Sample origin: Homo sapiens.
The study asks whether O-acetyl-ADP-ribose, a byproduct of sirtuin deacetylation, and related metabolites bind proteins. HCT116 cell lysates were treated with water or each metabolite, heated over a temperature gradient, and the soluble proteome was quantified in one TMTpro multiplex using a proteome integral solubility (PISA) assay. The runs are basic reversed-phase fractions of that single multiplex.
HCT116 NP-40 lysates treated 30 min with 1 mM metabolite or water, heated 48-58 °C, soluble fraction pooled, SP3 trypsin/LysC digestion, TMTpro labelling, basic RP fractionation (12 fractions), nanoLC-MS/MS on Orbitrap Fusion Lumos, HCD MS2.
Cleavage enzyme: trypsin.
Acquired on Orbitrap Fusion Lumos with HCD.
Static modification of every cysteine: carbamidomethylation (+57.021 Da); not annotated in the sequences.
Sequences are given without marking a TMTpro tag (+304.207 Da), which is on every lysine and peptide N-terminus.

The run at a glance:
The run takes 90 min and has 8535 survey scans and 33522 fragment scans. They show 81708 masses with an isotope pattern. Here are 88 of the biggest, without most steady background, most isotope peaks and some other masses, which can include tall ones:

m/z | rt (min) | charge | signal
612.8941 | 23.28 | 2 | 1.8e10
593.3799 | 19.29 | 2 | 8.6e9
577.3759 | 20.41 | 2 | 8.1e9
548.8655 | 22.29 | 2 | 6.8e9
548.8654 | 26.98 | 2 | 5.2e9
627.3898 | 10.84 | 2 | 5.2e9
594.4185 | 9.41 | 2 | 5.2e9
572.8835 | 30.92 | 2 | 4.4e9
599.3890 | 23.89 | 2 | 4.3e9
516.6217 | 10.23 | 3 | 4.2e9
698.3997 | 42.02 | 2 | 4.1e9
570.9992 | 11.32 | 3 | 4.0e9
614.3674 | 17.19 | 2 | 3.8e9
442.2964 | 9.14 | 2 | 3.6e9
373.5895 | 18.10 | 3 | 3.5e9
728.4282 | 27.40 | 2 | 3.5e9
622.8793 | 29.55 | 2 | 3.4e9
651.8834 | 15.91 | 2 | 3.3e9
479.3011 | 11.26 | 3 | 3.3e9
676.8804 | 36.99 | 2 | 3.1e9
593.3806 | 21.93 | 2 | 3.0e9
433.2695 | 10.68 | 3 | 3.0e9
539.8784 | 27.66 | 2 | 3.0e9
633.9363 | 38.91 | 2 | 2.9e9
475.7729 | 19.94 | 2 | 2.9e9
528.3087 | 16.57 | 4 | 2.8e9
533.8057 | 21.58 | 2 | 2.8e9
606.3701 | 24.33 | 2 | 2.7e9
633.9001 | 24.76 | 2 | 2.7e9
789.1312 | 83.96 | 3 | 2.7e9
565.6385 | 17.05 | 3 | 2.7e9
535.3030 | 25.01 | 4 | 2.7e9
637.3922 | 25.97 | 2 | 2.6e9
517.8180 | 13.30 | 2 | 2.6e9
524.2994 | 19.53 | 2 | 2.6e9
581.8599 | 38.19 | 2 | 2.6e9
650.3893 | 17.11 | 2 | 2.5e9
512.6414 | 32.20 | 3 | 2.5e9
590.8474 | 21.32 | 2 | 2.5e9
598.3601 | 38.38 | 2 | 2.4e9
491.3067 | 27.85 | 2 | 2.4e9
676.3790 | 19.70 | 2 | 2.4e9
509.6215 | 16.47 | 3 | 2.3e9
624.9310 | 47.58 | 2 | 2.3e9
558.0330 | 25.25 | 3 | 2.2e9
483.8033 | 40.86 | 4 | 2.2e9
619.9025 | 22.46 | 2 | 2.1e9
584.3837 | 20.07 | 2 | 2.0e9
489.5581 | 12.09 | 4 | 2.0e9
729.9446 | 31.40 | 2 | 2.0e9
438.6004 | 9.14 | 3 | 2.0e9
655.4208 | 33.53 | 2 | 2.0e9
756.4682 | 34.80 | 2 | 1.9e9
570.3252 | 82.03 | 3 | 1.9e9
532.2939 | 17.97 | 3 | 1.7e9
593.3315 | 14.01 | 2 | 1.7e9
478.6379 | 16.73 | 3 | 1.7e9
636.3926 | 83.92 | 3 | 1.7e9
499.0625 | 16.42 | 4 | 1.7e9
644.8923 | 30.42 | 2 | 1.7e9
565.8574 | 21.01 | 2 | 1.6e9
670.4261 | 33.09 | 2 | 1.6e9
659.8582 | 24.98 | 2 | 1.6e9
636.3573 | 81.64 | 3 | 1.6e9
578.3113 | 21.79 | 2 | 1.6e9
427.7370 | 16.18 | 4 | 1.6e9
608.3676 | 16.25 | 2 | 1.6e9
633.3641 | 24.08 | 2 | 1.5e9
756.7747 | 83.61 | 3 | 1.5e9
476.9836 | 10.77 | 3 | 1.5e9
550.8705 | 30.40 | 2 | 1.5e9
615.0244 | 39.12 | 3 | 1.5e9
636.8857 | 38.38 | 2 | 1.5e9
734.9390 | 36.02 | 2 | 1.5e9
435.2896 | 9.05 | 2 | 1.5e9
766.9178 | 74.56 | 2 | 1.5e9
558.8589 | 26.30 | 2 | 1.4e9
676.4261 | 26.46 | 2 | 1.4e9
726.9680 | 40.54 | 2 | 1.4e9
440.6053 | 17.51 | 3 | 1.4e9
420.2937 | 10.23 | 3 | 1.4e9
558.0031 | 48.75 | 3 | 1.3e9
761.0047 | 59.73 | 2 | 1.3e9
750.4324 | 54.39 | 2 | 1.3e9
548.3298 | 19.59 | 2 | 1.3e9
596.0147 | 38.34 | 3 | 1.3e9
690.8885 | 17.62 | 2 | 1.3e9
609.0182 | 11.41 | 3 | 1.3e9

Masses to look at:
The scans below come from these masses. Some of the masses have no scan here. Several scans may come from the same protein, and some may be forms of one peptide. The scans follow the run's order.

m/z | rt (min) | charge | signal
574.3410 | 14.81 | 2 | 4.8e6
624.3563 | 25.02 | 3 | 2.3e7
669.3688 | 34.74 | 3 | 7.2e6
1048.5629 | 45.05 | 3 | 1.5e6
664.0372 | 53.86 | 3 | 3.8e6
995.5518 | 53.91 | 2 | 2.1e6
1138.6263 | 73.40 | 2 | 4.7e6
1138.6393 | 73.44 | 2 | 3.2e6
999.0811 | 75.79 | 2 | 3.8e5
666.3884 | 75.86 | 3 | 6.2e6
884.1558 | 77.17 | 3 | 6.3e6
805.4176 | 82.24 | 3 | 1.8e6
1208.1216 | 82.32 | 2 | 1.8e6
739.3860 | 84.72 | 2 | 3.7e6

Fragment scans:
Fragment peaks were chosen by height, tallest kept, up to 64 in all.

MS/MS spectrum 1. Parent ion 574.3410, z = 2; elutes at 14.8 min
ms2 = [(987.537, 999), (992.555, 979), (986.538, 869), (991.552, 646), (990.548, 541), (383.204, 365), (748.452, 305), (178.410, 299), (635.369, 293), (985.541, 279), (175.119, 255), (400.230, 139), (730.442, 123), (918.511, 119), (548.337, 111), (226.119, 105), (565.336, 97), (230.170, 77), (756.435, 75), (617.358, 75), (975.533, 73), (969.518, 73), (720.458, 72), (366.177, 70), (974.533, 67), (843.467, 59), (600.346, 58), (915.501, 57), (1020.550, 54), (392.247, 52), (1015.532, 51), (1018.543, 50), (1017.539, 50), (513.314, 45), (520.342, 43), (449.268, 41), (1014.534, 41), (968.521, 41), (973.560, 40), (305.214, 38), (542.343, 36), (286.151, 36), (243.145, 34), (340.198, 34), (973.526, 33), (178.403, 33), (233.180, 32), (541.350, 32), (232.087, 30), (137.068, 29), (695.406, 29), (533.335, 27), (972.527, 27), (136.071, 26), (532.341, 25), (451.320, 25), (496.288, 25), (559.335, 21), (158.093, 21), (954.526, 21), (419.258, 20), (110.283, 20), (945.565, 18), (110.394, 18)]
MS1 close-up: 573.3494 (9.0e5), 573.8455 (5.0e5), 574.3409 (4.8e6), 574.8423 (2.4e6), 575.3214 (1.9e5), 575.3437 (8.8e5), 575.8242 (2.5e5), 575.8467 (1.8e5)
Putative peptide: SGVSLPQR [almost certain, 99%]
Peaks accounted for: y1-NH3 = 158.093 | y1 = 175.119 | y2-NH3 = 286.151 | tag ion = 305.214 | y3-NH3 = 383.204 | b1 = 392.247 | y3 = 400.230 | b2 = 449.268 | y4-NH3 = 496.288 | y4 = 513.314 | a3 = 520.342 | b3 = 548.337 | precursor-H2O++ = 565.336 | y5 = 600.346 | b4-H2O = 617.358 | b4 = 635.369 | a5 = 720.458 | b5-H2O = 730.442 | b5 = 748.452 | y7 = 756.435 | a7 = 945.565 | b7 = 973.560

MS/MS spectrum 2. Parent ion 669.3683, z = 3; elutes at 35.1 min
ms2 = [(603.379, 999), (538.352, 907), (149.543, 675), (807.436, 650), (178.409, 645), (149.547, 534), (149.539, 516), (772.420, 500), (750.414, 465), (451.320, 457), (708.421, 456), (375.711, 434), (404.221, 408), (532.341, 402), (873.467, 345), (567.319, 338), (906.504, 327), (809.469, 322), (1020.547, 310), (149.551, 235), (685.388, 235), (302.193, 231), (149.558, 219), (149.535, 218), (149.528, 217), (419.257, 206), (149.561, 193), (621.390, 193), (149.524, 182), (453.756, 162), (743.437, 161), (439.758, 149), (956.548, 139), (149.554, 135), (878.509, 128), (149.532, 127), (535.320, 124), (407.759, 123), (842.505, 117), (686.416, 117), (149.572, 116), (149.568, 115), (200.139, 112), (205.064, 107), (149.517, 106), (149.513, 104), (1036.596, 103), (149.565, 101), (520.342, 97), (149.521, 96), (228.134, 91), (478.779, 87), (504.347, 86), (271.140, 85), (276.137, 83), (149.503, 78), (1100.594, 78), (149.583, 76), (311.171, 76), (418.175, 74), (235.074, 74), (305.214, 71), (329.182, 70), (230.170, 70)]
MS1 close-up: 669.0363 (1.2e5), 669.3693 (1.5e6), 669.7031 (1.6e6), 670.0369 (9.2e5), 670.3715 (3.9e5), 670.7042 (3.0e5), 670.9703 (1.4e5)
Putative peptide: NLAM(ox)GVNLTSM(ox)SK [almost certain, 99%]
Peaks accounted for: internal GVN = 271.140 | tag ion = 305.214 | internal NLT-H2O = 311.171 | internal NLT = 329.182 | internal M(ox)GVN = 418.175 | b1 = 419.257 | y1 = 451.320 | a2 = 504.347 | y2-H2O = 520.342 | b2 = 532.341 | y2 = 538.352 | b3 = 603.379 | y3-CH4SO = 621.390 | y3 = 685.388 | b4-CH4SO = 686.416 | y4-CH4SO = 708.421 | b5-CH4SO = 743.437 | b4 = 750.414 | y4 = 772.420 | b5 = 807.436 | y5-CH4SO = 809.469 | b6-CH4SO = 842.505 | y5 = 873.467 | a6 = 878.509 | b6 = 906.504 | b7-CH4SO = 956.548 | b7 = 1020.547 | y7-CH4SO = 1036.596 | y7 = 1100.594

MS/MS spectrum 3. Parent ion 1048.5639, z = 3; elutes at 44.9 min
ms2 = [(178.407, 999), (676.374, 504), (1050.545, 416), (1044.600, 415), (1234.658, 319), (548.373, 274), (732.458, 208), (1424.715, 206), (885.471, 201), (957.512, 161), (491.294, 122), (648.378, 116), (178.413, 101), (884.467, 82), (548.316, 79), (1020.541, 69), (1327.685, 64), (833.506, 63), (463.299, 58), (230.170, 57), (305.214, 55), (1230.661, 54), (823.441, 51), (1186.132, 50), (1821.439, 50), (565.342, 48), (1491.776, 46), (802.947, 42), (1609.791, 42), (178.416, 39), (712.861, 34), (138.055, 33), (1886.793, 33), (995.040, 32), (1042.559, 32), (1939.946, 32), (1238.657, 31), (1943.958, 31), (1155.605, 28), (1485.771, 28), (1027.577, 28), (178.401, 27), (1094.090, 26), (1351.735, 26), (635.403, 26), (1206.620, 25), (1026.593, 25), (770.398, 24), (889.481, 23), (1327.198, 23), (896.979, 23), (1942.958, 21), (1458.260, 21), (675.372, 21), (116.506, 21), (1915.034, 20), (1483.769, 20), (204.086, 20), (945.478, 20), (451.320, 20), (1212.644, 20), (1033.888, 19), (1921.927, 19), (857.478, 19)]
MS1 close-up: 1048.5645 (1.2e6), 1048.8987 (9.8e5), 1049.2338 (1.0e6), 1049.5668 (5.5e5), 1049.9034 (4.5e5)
Putative peptide: WGQPPSPTPVPRPPDADPNTPSPK [almost certain, 99%]
Peaks accounted for: tag ion = 305.214 | y1 = 451.320 | a1 = 463.299 | b1 = 491.294 | b2 = 548.316 | y2 = 548.373 | y3 = 635.403 | a3 = 648.378 | b3 = 676.374 | y4 = 732.458 | y12++ = 770.398 | b12++ = 802.947 | y21+++ = 823.441 | y5 = 833.506 | y14++ = 896.979 | b6 = 957.512 | y16++ = 995.040 | y7-H2O = 1026.593 | y7-NH3 = 1027.577 | precursor-H2O+++ = 1042.559 | y7 = 1044.600 | b17++ = 1050.545 | y18++ = 1094.090 | b8 = 1155.605 | y20++ = 1186.132 | b20++ = 1206.620 | y9-H2O = 1212.644 | y9 = 1230.661 | y21++ = 1234.658 | y23++ = 1327.198 | y10-H2O = 1327.685 | b10 = 1351.735

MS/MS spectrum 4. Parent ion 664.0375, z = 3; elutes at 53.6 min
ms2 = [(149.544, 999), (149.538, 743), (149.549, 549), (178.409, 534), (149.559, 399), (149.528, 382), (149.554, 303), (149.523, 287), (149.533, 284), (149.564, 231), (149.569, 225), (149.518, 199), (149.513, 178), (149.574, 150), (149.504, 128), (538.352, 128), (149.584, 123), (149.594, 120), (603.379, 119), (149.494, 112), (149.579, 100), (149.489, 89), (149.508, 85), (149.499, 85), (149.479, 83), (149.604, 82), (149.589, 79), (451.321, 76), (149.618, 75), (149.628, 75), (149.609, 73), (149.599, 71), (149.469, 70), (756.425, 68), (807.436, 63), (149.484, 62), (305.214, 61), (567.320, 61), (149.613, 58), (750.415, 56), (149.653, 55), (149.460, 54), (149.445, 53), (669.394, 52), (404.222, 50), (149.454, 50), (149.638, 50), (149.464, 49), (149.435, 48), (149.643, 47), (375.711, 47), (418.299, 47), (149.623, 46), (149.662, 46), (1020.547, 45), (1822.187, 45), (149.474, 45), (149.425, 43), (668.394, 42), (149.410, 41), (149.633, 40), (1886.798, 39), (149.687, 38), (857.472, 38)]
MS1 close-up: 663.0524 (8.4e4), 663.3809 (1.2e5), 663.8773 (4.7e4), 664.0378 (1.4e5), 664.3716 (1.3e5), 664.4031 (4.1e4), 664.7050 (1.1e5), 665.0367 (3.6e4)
Relative to scan 2, the neutral mass is about 15.99 Da lighter. Recurring here: that scan's b3, b4, b5, b7, y1 and y2. Shifted by that mass: scan 2's y3 to 669.394, y4 to 756.425, y5 to 857.472.
Putative peptide: NLAM(ox)GVNLTSMSK [highly likely, 90%]
Peaks accounted for: tag ion = 305.214 | y1 = 451.321 | y2 = 538.352 | b3 = 603.379 | y3 = 669.394 | b4 = 750.415 | y4 = 756.425 | b5 = 807.436 | y5 = 857.472 | b7 = 1020.547

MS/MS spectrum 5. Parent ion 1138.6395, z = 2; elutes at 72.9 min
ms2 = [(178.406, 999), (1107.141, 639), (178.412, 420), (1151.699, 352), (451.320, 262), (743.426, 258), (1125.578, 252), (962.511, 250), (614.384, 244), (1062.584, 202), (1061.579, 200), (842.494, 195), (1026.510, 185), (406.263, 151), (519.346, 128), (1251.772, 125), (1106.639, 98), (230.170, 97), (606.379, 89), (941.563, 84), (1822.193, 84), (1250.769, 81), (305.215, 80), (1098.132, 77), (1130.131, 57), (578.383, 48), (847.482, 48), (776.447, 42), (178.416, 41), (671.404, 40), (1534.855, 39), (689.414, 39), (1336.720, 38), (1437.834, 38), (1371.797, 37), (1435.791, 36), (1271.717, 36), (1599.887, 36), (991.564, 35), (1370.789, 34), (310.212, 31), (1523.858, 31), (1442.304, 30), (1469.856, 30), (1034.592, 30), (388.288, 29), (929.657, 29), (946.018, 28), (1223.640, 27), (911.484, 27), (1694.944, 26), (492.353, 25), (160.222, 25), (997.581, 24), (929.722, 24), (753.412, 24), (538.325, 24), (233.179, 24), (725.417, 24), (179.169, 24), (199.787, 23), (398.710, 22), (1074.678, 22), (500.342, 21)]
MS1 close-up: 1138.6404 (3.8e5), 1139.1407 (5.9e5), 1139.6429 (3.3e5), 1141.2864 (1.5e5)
Putative peptide: TLSM(ox)SADVPLVVEYK [almost certain, 99%]
Peaks accounted for: tag ion = 305.215 | internal VPL = 310.212 | b1 = 406.263 | y1 = 451.320 | b2 = 519.346 | internal PLVVE = 538.325 | a3 = 578.383 | b3 = 606.379 | y2 = 614.384 | b4-CH4SO = 689.414 | y3-H2O = 725.417 | y3 = 743.426 | b4 = 753.412 | b5-CH4SO = 776.447 | y4 = 842.494 | b6-CH4SO = 847.482 | b6 = 911.484 | y5 = 941.563 | b7-CH4SO = 962.511 | b7 = 1026.510 | b8-CH4SO = 1061.579 | b8-CH4SO 13C = 1062.584 | precursor-CH4SO++ = 1106.639 | b8 = 1125.578 | precursor-NH3++ = 1130.131 | y7 = 1151.699 | y8 = 1250.769 | y8 13C = 1251.772 | b10-CH4SO = 1271.717 | b11-CH4SO = 1370.789 | b11-CH4SO 13C = 1371.797 | b12-CH4SO = 1469.856 | y11 = 1523.858

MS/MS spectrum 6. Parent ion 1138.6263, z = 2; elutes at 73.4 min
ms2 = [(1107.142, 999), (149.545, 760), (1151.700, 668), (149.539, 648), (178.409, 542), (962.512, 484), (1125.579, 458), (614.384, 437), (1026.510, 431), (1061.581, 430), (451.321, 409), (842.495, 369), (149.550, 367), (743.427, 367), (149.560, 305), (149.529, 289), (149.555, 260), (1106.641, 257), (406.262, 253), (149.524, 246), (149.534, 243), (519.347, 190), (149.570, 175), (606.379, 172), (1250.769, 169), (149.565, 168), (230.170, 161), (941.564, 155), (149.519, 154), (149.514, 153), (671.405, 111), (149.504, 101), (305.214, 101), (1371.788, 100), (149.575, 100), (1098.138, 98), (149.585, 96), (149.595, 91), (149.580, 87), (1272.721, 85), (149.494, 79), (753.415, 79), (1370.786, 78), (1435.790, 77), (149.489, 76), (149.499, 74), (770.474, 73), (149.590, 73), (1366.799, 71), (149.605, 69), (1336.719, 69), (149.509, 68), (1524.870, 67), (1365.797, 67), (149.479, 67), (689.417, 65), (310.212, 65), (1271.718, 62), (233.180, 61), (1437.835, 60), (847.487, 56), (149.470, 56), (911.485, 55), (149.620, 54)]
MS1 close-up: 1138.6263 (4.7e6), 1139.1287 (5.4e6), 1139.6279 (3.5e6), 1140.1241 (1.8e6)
The same precursor as scan 5. Shared peaks include scan 5's b8, y1, y2, y3, y4, y5, y7 and y8.
Putative peptide: TLSM(ox)SADVPLVVEYK [highly likely, 90%]
Peaks accounted for: tag ion = 305.214 | internal VPL = 310.212 | b1 = 406.262 | y1 = 451.321 | b2 = 519.347 | b3 = 606.379 | y2 = 614.384 | b4-CH4SO = 689.417 | y3 = 743.427 | b4 = 753.415 | y4 = 842.495 | b6-CH4SO = 847.487 | b6 = 911.485 | y5 = 941.564 | b7-CH4SO = 962.512 | b7 = 1026.510 | b8-CH4SO = 1061.581 | precursor-CH4SO++ = 1106.641 | b8 = 1125.579 | y7 = 1151.700 | y8 = 1250.769 | b10-CH4SO = 1271.718 | b10-CH4SO 13C = 1272.721 | y9 = 1365.797 | y9 13C = 1366.799 | b11-CH4SO = 1370.786 | b11-CH4SO 13C = 1371.788

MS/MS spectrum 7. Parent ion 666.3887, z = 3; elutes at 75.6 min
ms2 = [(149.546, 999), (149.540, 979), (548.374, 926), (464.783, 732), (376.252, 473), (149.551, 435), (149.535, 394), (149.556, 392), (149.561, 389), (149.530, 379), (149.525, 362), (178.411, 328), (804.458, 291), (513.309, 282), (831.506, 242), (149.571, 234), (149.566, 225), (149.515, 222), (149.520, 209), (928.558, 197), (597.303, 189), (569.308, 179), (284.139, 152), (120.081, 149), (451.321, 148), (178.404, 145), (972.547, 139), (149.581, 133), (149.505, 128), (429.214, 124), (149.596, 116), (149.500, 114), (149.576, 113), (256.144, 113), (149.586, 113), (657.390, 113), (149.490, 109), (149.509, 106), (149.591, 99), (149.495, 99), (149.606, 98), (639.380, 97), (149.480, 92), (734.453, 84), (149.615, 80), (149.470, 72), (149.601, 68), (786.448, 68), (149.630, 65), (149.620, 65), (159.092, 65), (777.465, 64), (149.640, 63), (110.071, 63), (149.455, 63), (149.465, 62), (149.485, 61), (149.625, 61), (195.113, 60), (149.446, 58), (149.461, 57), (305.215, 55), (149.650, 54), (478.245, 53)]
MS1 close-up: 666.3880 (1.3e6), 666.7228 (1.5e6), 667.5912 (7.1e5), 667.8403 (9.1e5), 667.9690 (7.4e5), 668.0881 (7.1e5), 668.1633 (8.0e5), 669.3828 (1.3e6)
Putative peptide: APPSFPAPPPWPK [almost certain, 99%]
Peaks accounted for: immonium F = 120.081 | immonium W = 159.092 | tag ion = 305.215 | b1 = 376.252 | internal PPSF = 429.214 | y1 = 451.321 | y5++ = 464.783 | internal PPPW = 478.245 | y6++ = 513.309 | y2 = 548.374 | internal PPSFPA = 597.303 | b4-H2O = 639.380 | b4 = 657.390 | y3 = 734.453 | b5-H2O = 786.448 | b5 = 804.458 | y4 = 831.506 | y5 = 928.558 | b7 = 972.547

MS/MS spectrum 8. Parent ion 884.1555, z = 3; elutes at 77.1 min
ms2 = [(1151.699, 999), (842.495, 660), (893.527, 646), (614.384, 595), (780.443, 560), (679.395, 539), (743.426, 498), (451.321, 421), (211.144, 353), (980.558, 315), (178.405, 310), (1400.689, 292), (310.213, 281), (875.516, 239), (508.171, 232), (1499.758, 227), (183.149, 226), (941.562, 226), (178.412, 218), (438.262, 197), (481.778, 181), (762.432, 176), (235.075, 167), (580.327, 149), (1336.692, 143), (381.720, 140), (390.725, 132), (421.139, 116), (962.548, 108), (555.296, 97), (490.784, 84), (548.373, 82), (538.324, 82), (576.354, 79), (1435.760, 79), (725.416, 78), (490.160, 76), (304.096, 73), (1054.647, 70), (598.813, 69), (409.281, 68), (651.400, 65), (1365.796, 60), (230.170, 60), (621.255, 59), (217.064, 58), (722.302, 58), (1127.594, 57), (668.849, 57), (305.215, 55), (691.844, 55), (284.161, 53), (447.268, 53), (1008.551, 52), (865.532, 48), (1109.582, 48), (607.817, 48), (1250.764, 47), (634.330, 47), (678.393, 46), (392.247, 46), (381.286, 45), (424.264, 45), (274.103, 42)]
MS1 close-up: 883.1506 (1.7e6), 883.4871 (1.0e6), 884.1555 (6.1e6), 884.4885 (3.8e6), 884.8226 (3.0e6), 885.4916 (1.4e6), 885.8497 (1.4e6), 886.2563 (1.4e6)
Relative to scan 5, this peptide measures about 374.18 Da heavier. Shared peaks include scan 5's y1, y2, y3, y4, y5, y7 and y8. Shifted by that mass: scan 5's b1 to 780.443 (b5 here), b2 to 893.527 (b6 here), b3 to 980.558 (b7 here), b4 to 1127.594 (b8 here), b7 to 1400.689 (b11 here).
Putative peptide: SSTVTLSM(ox)SADVPLVVEYK [almost certain, 99%]
Peaks accounted for: internal PL-CO = 183.149 | internal PL = 211.144 | internal SM(ox)-H2O = 217.064 | internal SM(ox) = 235.075 | internal SAD = 274.103 | tag ion = 305.215 | internal VPL = 310.213 | b1 = 392.247 | internal VPLV = 409.281 | internal M(ox)SAD = 421.139 | y1 = 451.321 | internal PLVVE = 538.324 | y7++ = 576.354 | b3 = 580.327 | y2 = 614.384 | a4 = 651.400 | b4 = 679.395 | y3-H2O = 725.416 | y3 = 743.426 | y11++ = 762.432 | b5 = 780.443 | y4 = 842.495 | a6 = 865.532 | b6-H2O = 875.516 | b6 = 893.527 | y5 = 941.562 | b7-H2O = 962.548 | b7 = 980.558 | y6 = 1054.647 | b8-H2O = 1109.582 | b8 = 1127.594 | y7 = 1151.699 | y8 = 1250.764 | b11-CH4SO = 1336.692 | y9 = 1365.796 | b11 = 1400.689 | b12-CH4SO = 1435.760 | b12 = 1499.758

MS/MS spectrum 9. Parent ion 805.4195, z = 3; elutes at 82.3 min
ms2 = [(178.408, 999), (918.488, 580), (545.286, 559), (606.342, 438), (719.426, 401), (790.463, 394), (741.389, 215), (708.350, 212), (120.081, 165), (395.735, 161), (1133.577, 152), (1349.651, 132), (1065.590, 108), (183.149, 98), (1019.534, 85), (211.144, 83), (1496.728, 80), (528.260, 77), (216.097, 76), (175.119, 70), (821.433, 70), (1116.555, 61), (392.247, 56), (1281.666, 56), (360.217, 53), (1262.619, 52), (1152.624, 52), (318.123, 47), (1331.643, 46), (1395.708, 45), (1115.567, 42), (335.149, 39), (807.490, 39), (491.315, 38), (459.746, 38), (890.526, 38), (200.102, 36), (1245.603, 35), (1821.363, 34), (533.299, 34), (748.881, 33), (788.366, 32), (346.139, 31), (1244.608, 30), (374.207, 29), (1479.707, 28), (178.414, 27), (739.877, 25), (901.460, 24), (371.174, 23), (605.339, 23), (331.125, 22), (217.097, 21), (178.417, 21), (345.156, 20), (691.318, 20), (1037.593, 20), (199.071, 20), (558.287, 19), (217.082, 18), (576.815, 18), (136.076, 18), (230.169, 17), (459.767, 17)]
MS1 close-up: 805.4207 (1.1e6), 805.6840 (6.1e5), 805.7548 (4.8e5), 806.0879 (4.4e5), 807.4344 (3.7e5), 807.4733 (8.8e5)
Putative peptide: SVDLAQFSENTPLYPICR [almost certain, 99%]
Peaks accounted for: immonium F = 120.081 | immonium Y = 136.076 | y1 = 175.119 | internal PL-CO = 183.149 | internal SE-H2O = 199.071 | internal AQ = 200.102 | internal PL = 211.144 | internal NT = 216.097 | internal SE = 217.082 | y2-NH3 = 318.123 | internal SEN = 331.125 | y2 = 335.149 | internal PIC = 371.174 | internal PLY = 374.207 | b1 = 392.247 | y7++ = 459.746 | b2 = 491.315 | y4-NH3 = 528.260 | y4 = 545.286 | y9-H2O++ = 558.287 | b3 = 606.342 | y5-NH3 = 691.318 | y5 = 708.350 | b4 = 719.426 | b5 = 790.463 | y6 = 821.433 | y7-NH3 = 901.460 | y7 = 918.488 | y8 = 1019.534 | a7 = 1037.593 | b7 = 1065.590 | y9-H2O = 1115.567 | y9-NH3 = 1116.555 | y9 = 1133.577 | b8 = 1152.624 | y10-H2O = 1244.608 | y10-NH3 = 1245.603 | y10 = 1262.619 | b9 = 1281.666 | y11-H2O = 1331.643 | y11 = 1349.651 | b10 = 1395.708

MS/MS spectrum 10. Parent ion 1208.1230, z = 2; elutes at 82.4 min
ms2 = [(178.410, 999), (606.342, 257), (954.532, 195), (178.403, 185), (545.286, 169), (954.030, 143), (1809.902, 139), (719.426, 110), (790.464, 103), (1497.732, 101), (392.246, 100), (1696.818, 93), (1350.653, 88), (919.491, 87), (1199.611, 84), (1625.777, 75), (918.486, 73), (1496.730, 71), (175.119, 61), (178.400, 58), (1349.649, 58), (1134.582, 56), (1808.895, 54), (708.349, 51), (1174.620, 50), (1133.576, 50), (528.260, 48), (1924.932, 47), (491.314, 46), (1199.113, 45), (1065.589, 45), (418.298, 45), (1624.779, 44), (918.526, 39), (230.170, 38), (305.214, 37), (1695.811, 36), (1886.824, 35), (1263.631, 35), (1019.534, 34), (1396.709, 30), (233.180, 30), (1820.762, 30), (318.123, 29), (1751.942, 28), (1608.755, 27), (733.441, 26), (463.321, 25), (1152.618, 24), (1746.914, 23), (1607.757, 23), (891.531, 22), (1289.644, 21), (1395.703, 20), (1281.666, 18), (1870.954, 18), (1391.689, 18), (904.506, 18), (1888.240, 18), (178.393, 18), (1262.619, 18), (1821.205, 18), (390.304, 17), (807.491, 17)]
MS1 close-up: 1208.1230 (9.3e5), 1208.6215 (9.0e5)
Putative peptide: SVDLAQFSENTPLYPICR picked at isotope +1 [almost certain, 99%]
Peaks accounted for: y1 = 175.119 | tag ion = 305.214 | y2-NH3 = 318.123 | b1 = 392.246 | a2 = 463.321 | b2 = 491.314 | y4-NH3 = 528.260 | y4 = 545.286 | b3 = 606.342 | y5 = 708.349 | b4 = 719.426 | b5 = 790.464 | y7 = 918.486 | b6 = 918.526 | y7 13C = 919.491 | y8 = 1019.534 | b7 = 1065.589 | y9 = 1133.576 | y9 13C = 1134.582 | b8 = 1152.618 | precursor-NH3++ = 1199.113 | precursor-NH3++ 13C = 1199.611 | y10 = 1262.619 | y10 13C = 1263.631 | b9 = 1281.666 | y11 = 1349.649 | y11 13C = 1350.653 | b10 = 1395.703 | b10 13C = 1396.709 | y13-NH3 = 1607.757 | y13-NH3 13C = 1608.755 | y13 = 1624.779 | y13 13C = 1625.777 | y14 = 1695.811 | y14 13C = 1696.818 | y15 = 1808.895 | y15 13C = 1809.902

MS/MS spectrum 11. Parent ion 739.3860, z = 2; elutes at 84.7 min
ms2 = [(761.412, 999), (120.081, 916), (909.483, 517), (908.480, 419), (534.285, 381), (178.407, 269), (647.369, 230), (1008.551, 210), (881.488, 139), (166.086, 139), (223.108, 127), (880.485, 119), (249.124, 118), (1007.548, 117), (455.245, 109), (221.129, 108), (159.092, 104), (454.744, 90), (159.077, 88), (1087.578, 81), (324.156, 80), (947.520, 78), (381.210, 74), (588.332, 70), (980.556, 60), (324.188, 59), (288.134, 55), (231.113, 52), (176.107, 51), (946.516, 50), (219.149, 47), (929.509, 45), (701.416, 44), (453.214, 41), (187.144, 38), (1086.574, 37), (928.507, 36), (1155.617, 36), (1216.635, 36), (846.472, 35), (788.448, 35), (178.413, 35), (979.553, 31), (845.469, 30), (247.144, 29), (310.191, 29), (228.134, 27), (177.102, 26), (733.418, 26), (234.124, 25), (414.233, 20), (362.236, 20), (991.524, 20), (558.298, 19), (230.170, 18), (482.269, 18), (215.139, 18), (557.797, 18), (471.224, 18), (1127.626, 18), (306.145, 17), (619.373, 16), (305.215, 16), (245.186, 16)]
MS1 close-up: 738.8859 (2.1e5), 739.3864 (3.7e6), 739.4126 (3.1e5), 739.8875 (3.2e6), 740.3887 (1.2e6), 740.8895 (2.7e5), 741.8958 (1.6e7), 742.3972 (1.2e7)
Putative peptide: GGDINFVFTGF [almost certain, 99%]
Peaks accounted for: immonium F = 120.081 | internal TG = 159.077 | y1 = 166.086 | internal FV-CO = 219.149 | internal FT-CO = 221.129 | y2 = 223.108 | internal IN = 228.134 | internal FT-H2O = 231.113 | internal FV = 247.144 | internal FT = 249.124 | tag ion = 305.215 | y3-H2O = 306.145 | y3 = 324.156 | b1 = 362.236 | y4-H2O = 453.214 | y4 = 471.224 | b3 = 534.285 | a4 = 619.373 | b4 = 647.369 | a5 = 733.418 | b5 = 761.412 | a6 = 880.485 | b6 = 908.480 | a7 = 979.553 | b7 = 1007.548

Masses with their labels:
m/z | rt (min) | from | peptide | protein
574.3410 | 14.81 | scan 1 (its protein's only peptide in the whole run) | SGVSLPQR | AHNAK2 (rests on one peptide)
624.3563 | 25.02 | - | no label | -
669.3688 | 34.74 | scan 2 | NLAM(ox)GVNLTSM(ox)SK | PCNA
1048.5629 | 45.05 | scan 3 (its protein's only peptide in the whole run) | WGQPPSPTPVPRPPDADPNTPSPK | CHD4 (rests on one peptide)
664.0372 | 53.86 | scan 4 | NLAM(ox)GVNLTSMSK | PCNA
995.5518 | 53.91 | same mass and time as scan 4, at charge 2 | NLAM(ox)GVNLTSMSK | PCNA
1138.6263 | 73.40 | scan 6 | TLSM(ox)SADVPLVVEYK | PCNA
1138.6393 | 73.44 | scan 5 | TLSM(ox)SADVPLVVEYK | PCNA
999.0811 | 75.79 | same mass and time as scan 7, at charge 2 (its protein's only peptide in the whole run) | APPSFPAPPPWPK | FBRSL1 (rests on one peptide)
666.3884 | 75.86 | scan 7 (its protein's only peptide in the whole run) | APPSFPAPPPWPK | FBRSL1 (rests on one peptide)
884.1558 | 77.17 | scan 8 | SSTVTLSM(ox)SADVPLVVEYK | PCNA
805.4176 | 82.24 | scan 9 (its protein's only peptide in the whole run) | SVDLAQFSENTPLYPICR | LIN37 (rests on one peptide)
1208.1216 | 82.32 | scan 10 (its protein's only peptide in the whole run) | SVDLAQFSENTPLYPICR picked at isotope +1 | LIN37 (rests on one peptide)
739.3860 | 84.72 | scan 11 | GGDINFVFTGF | NOMO1 (or a close relative)

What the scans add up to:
- Scans 2, 4, 5, 6 and 8: 3 peptides of Proliferating cell nuclear antigen (PCNA, P12004). These scans cover residues 65-77 and 222-240 of its 261 residues.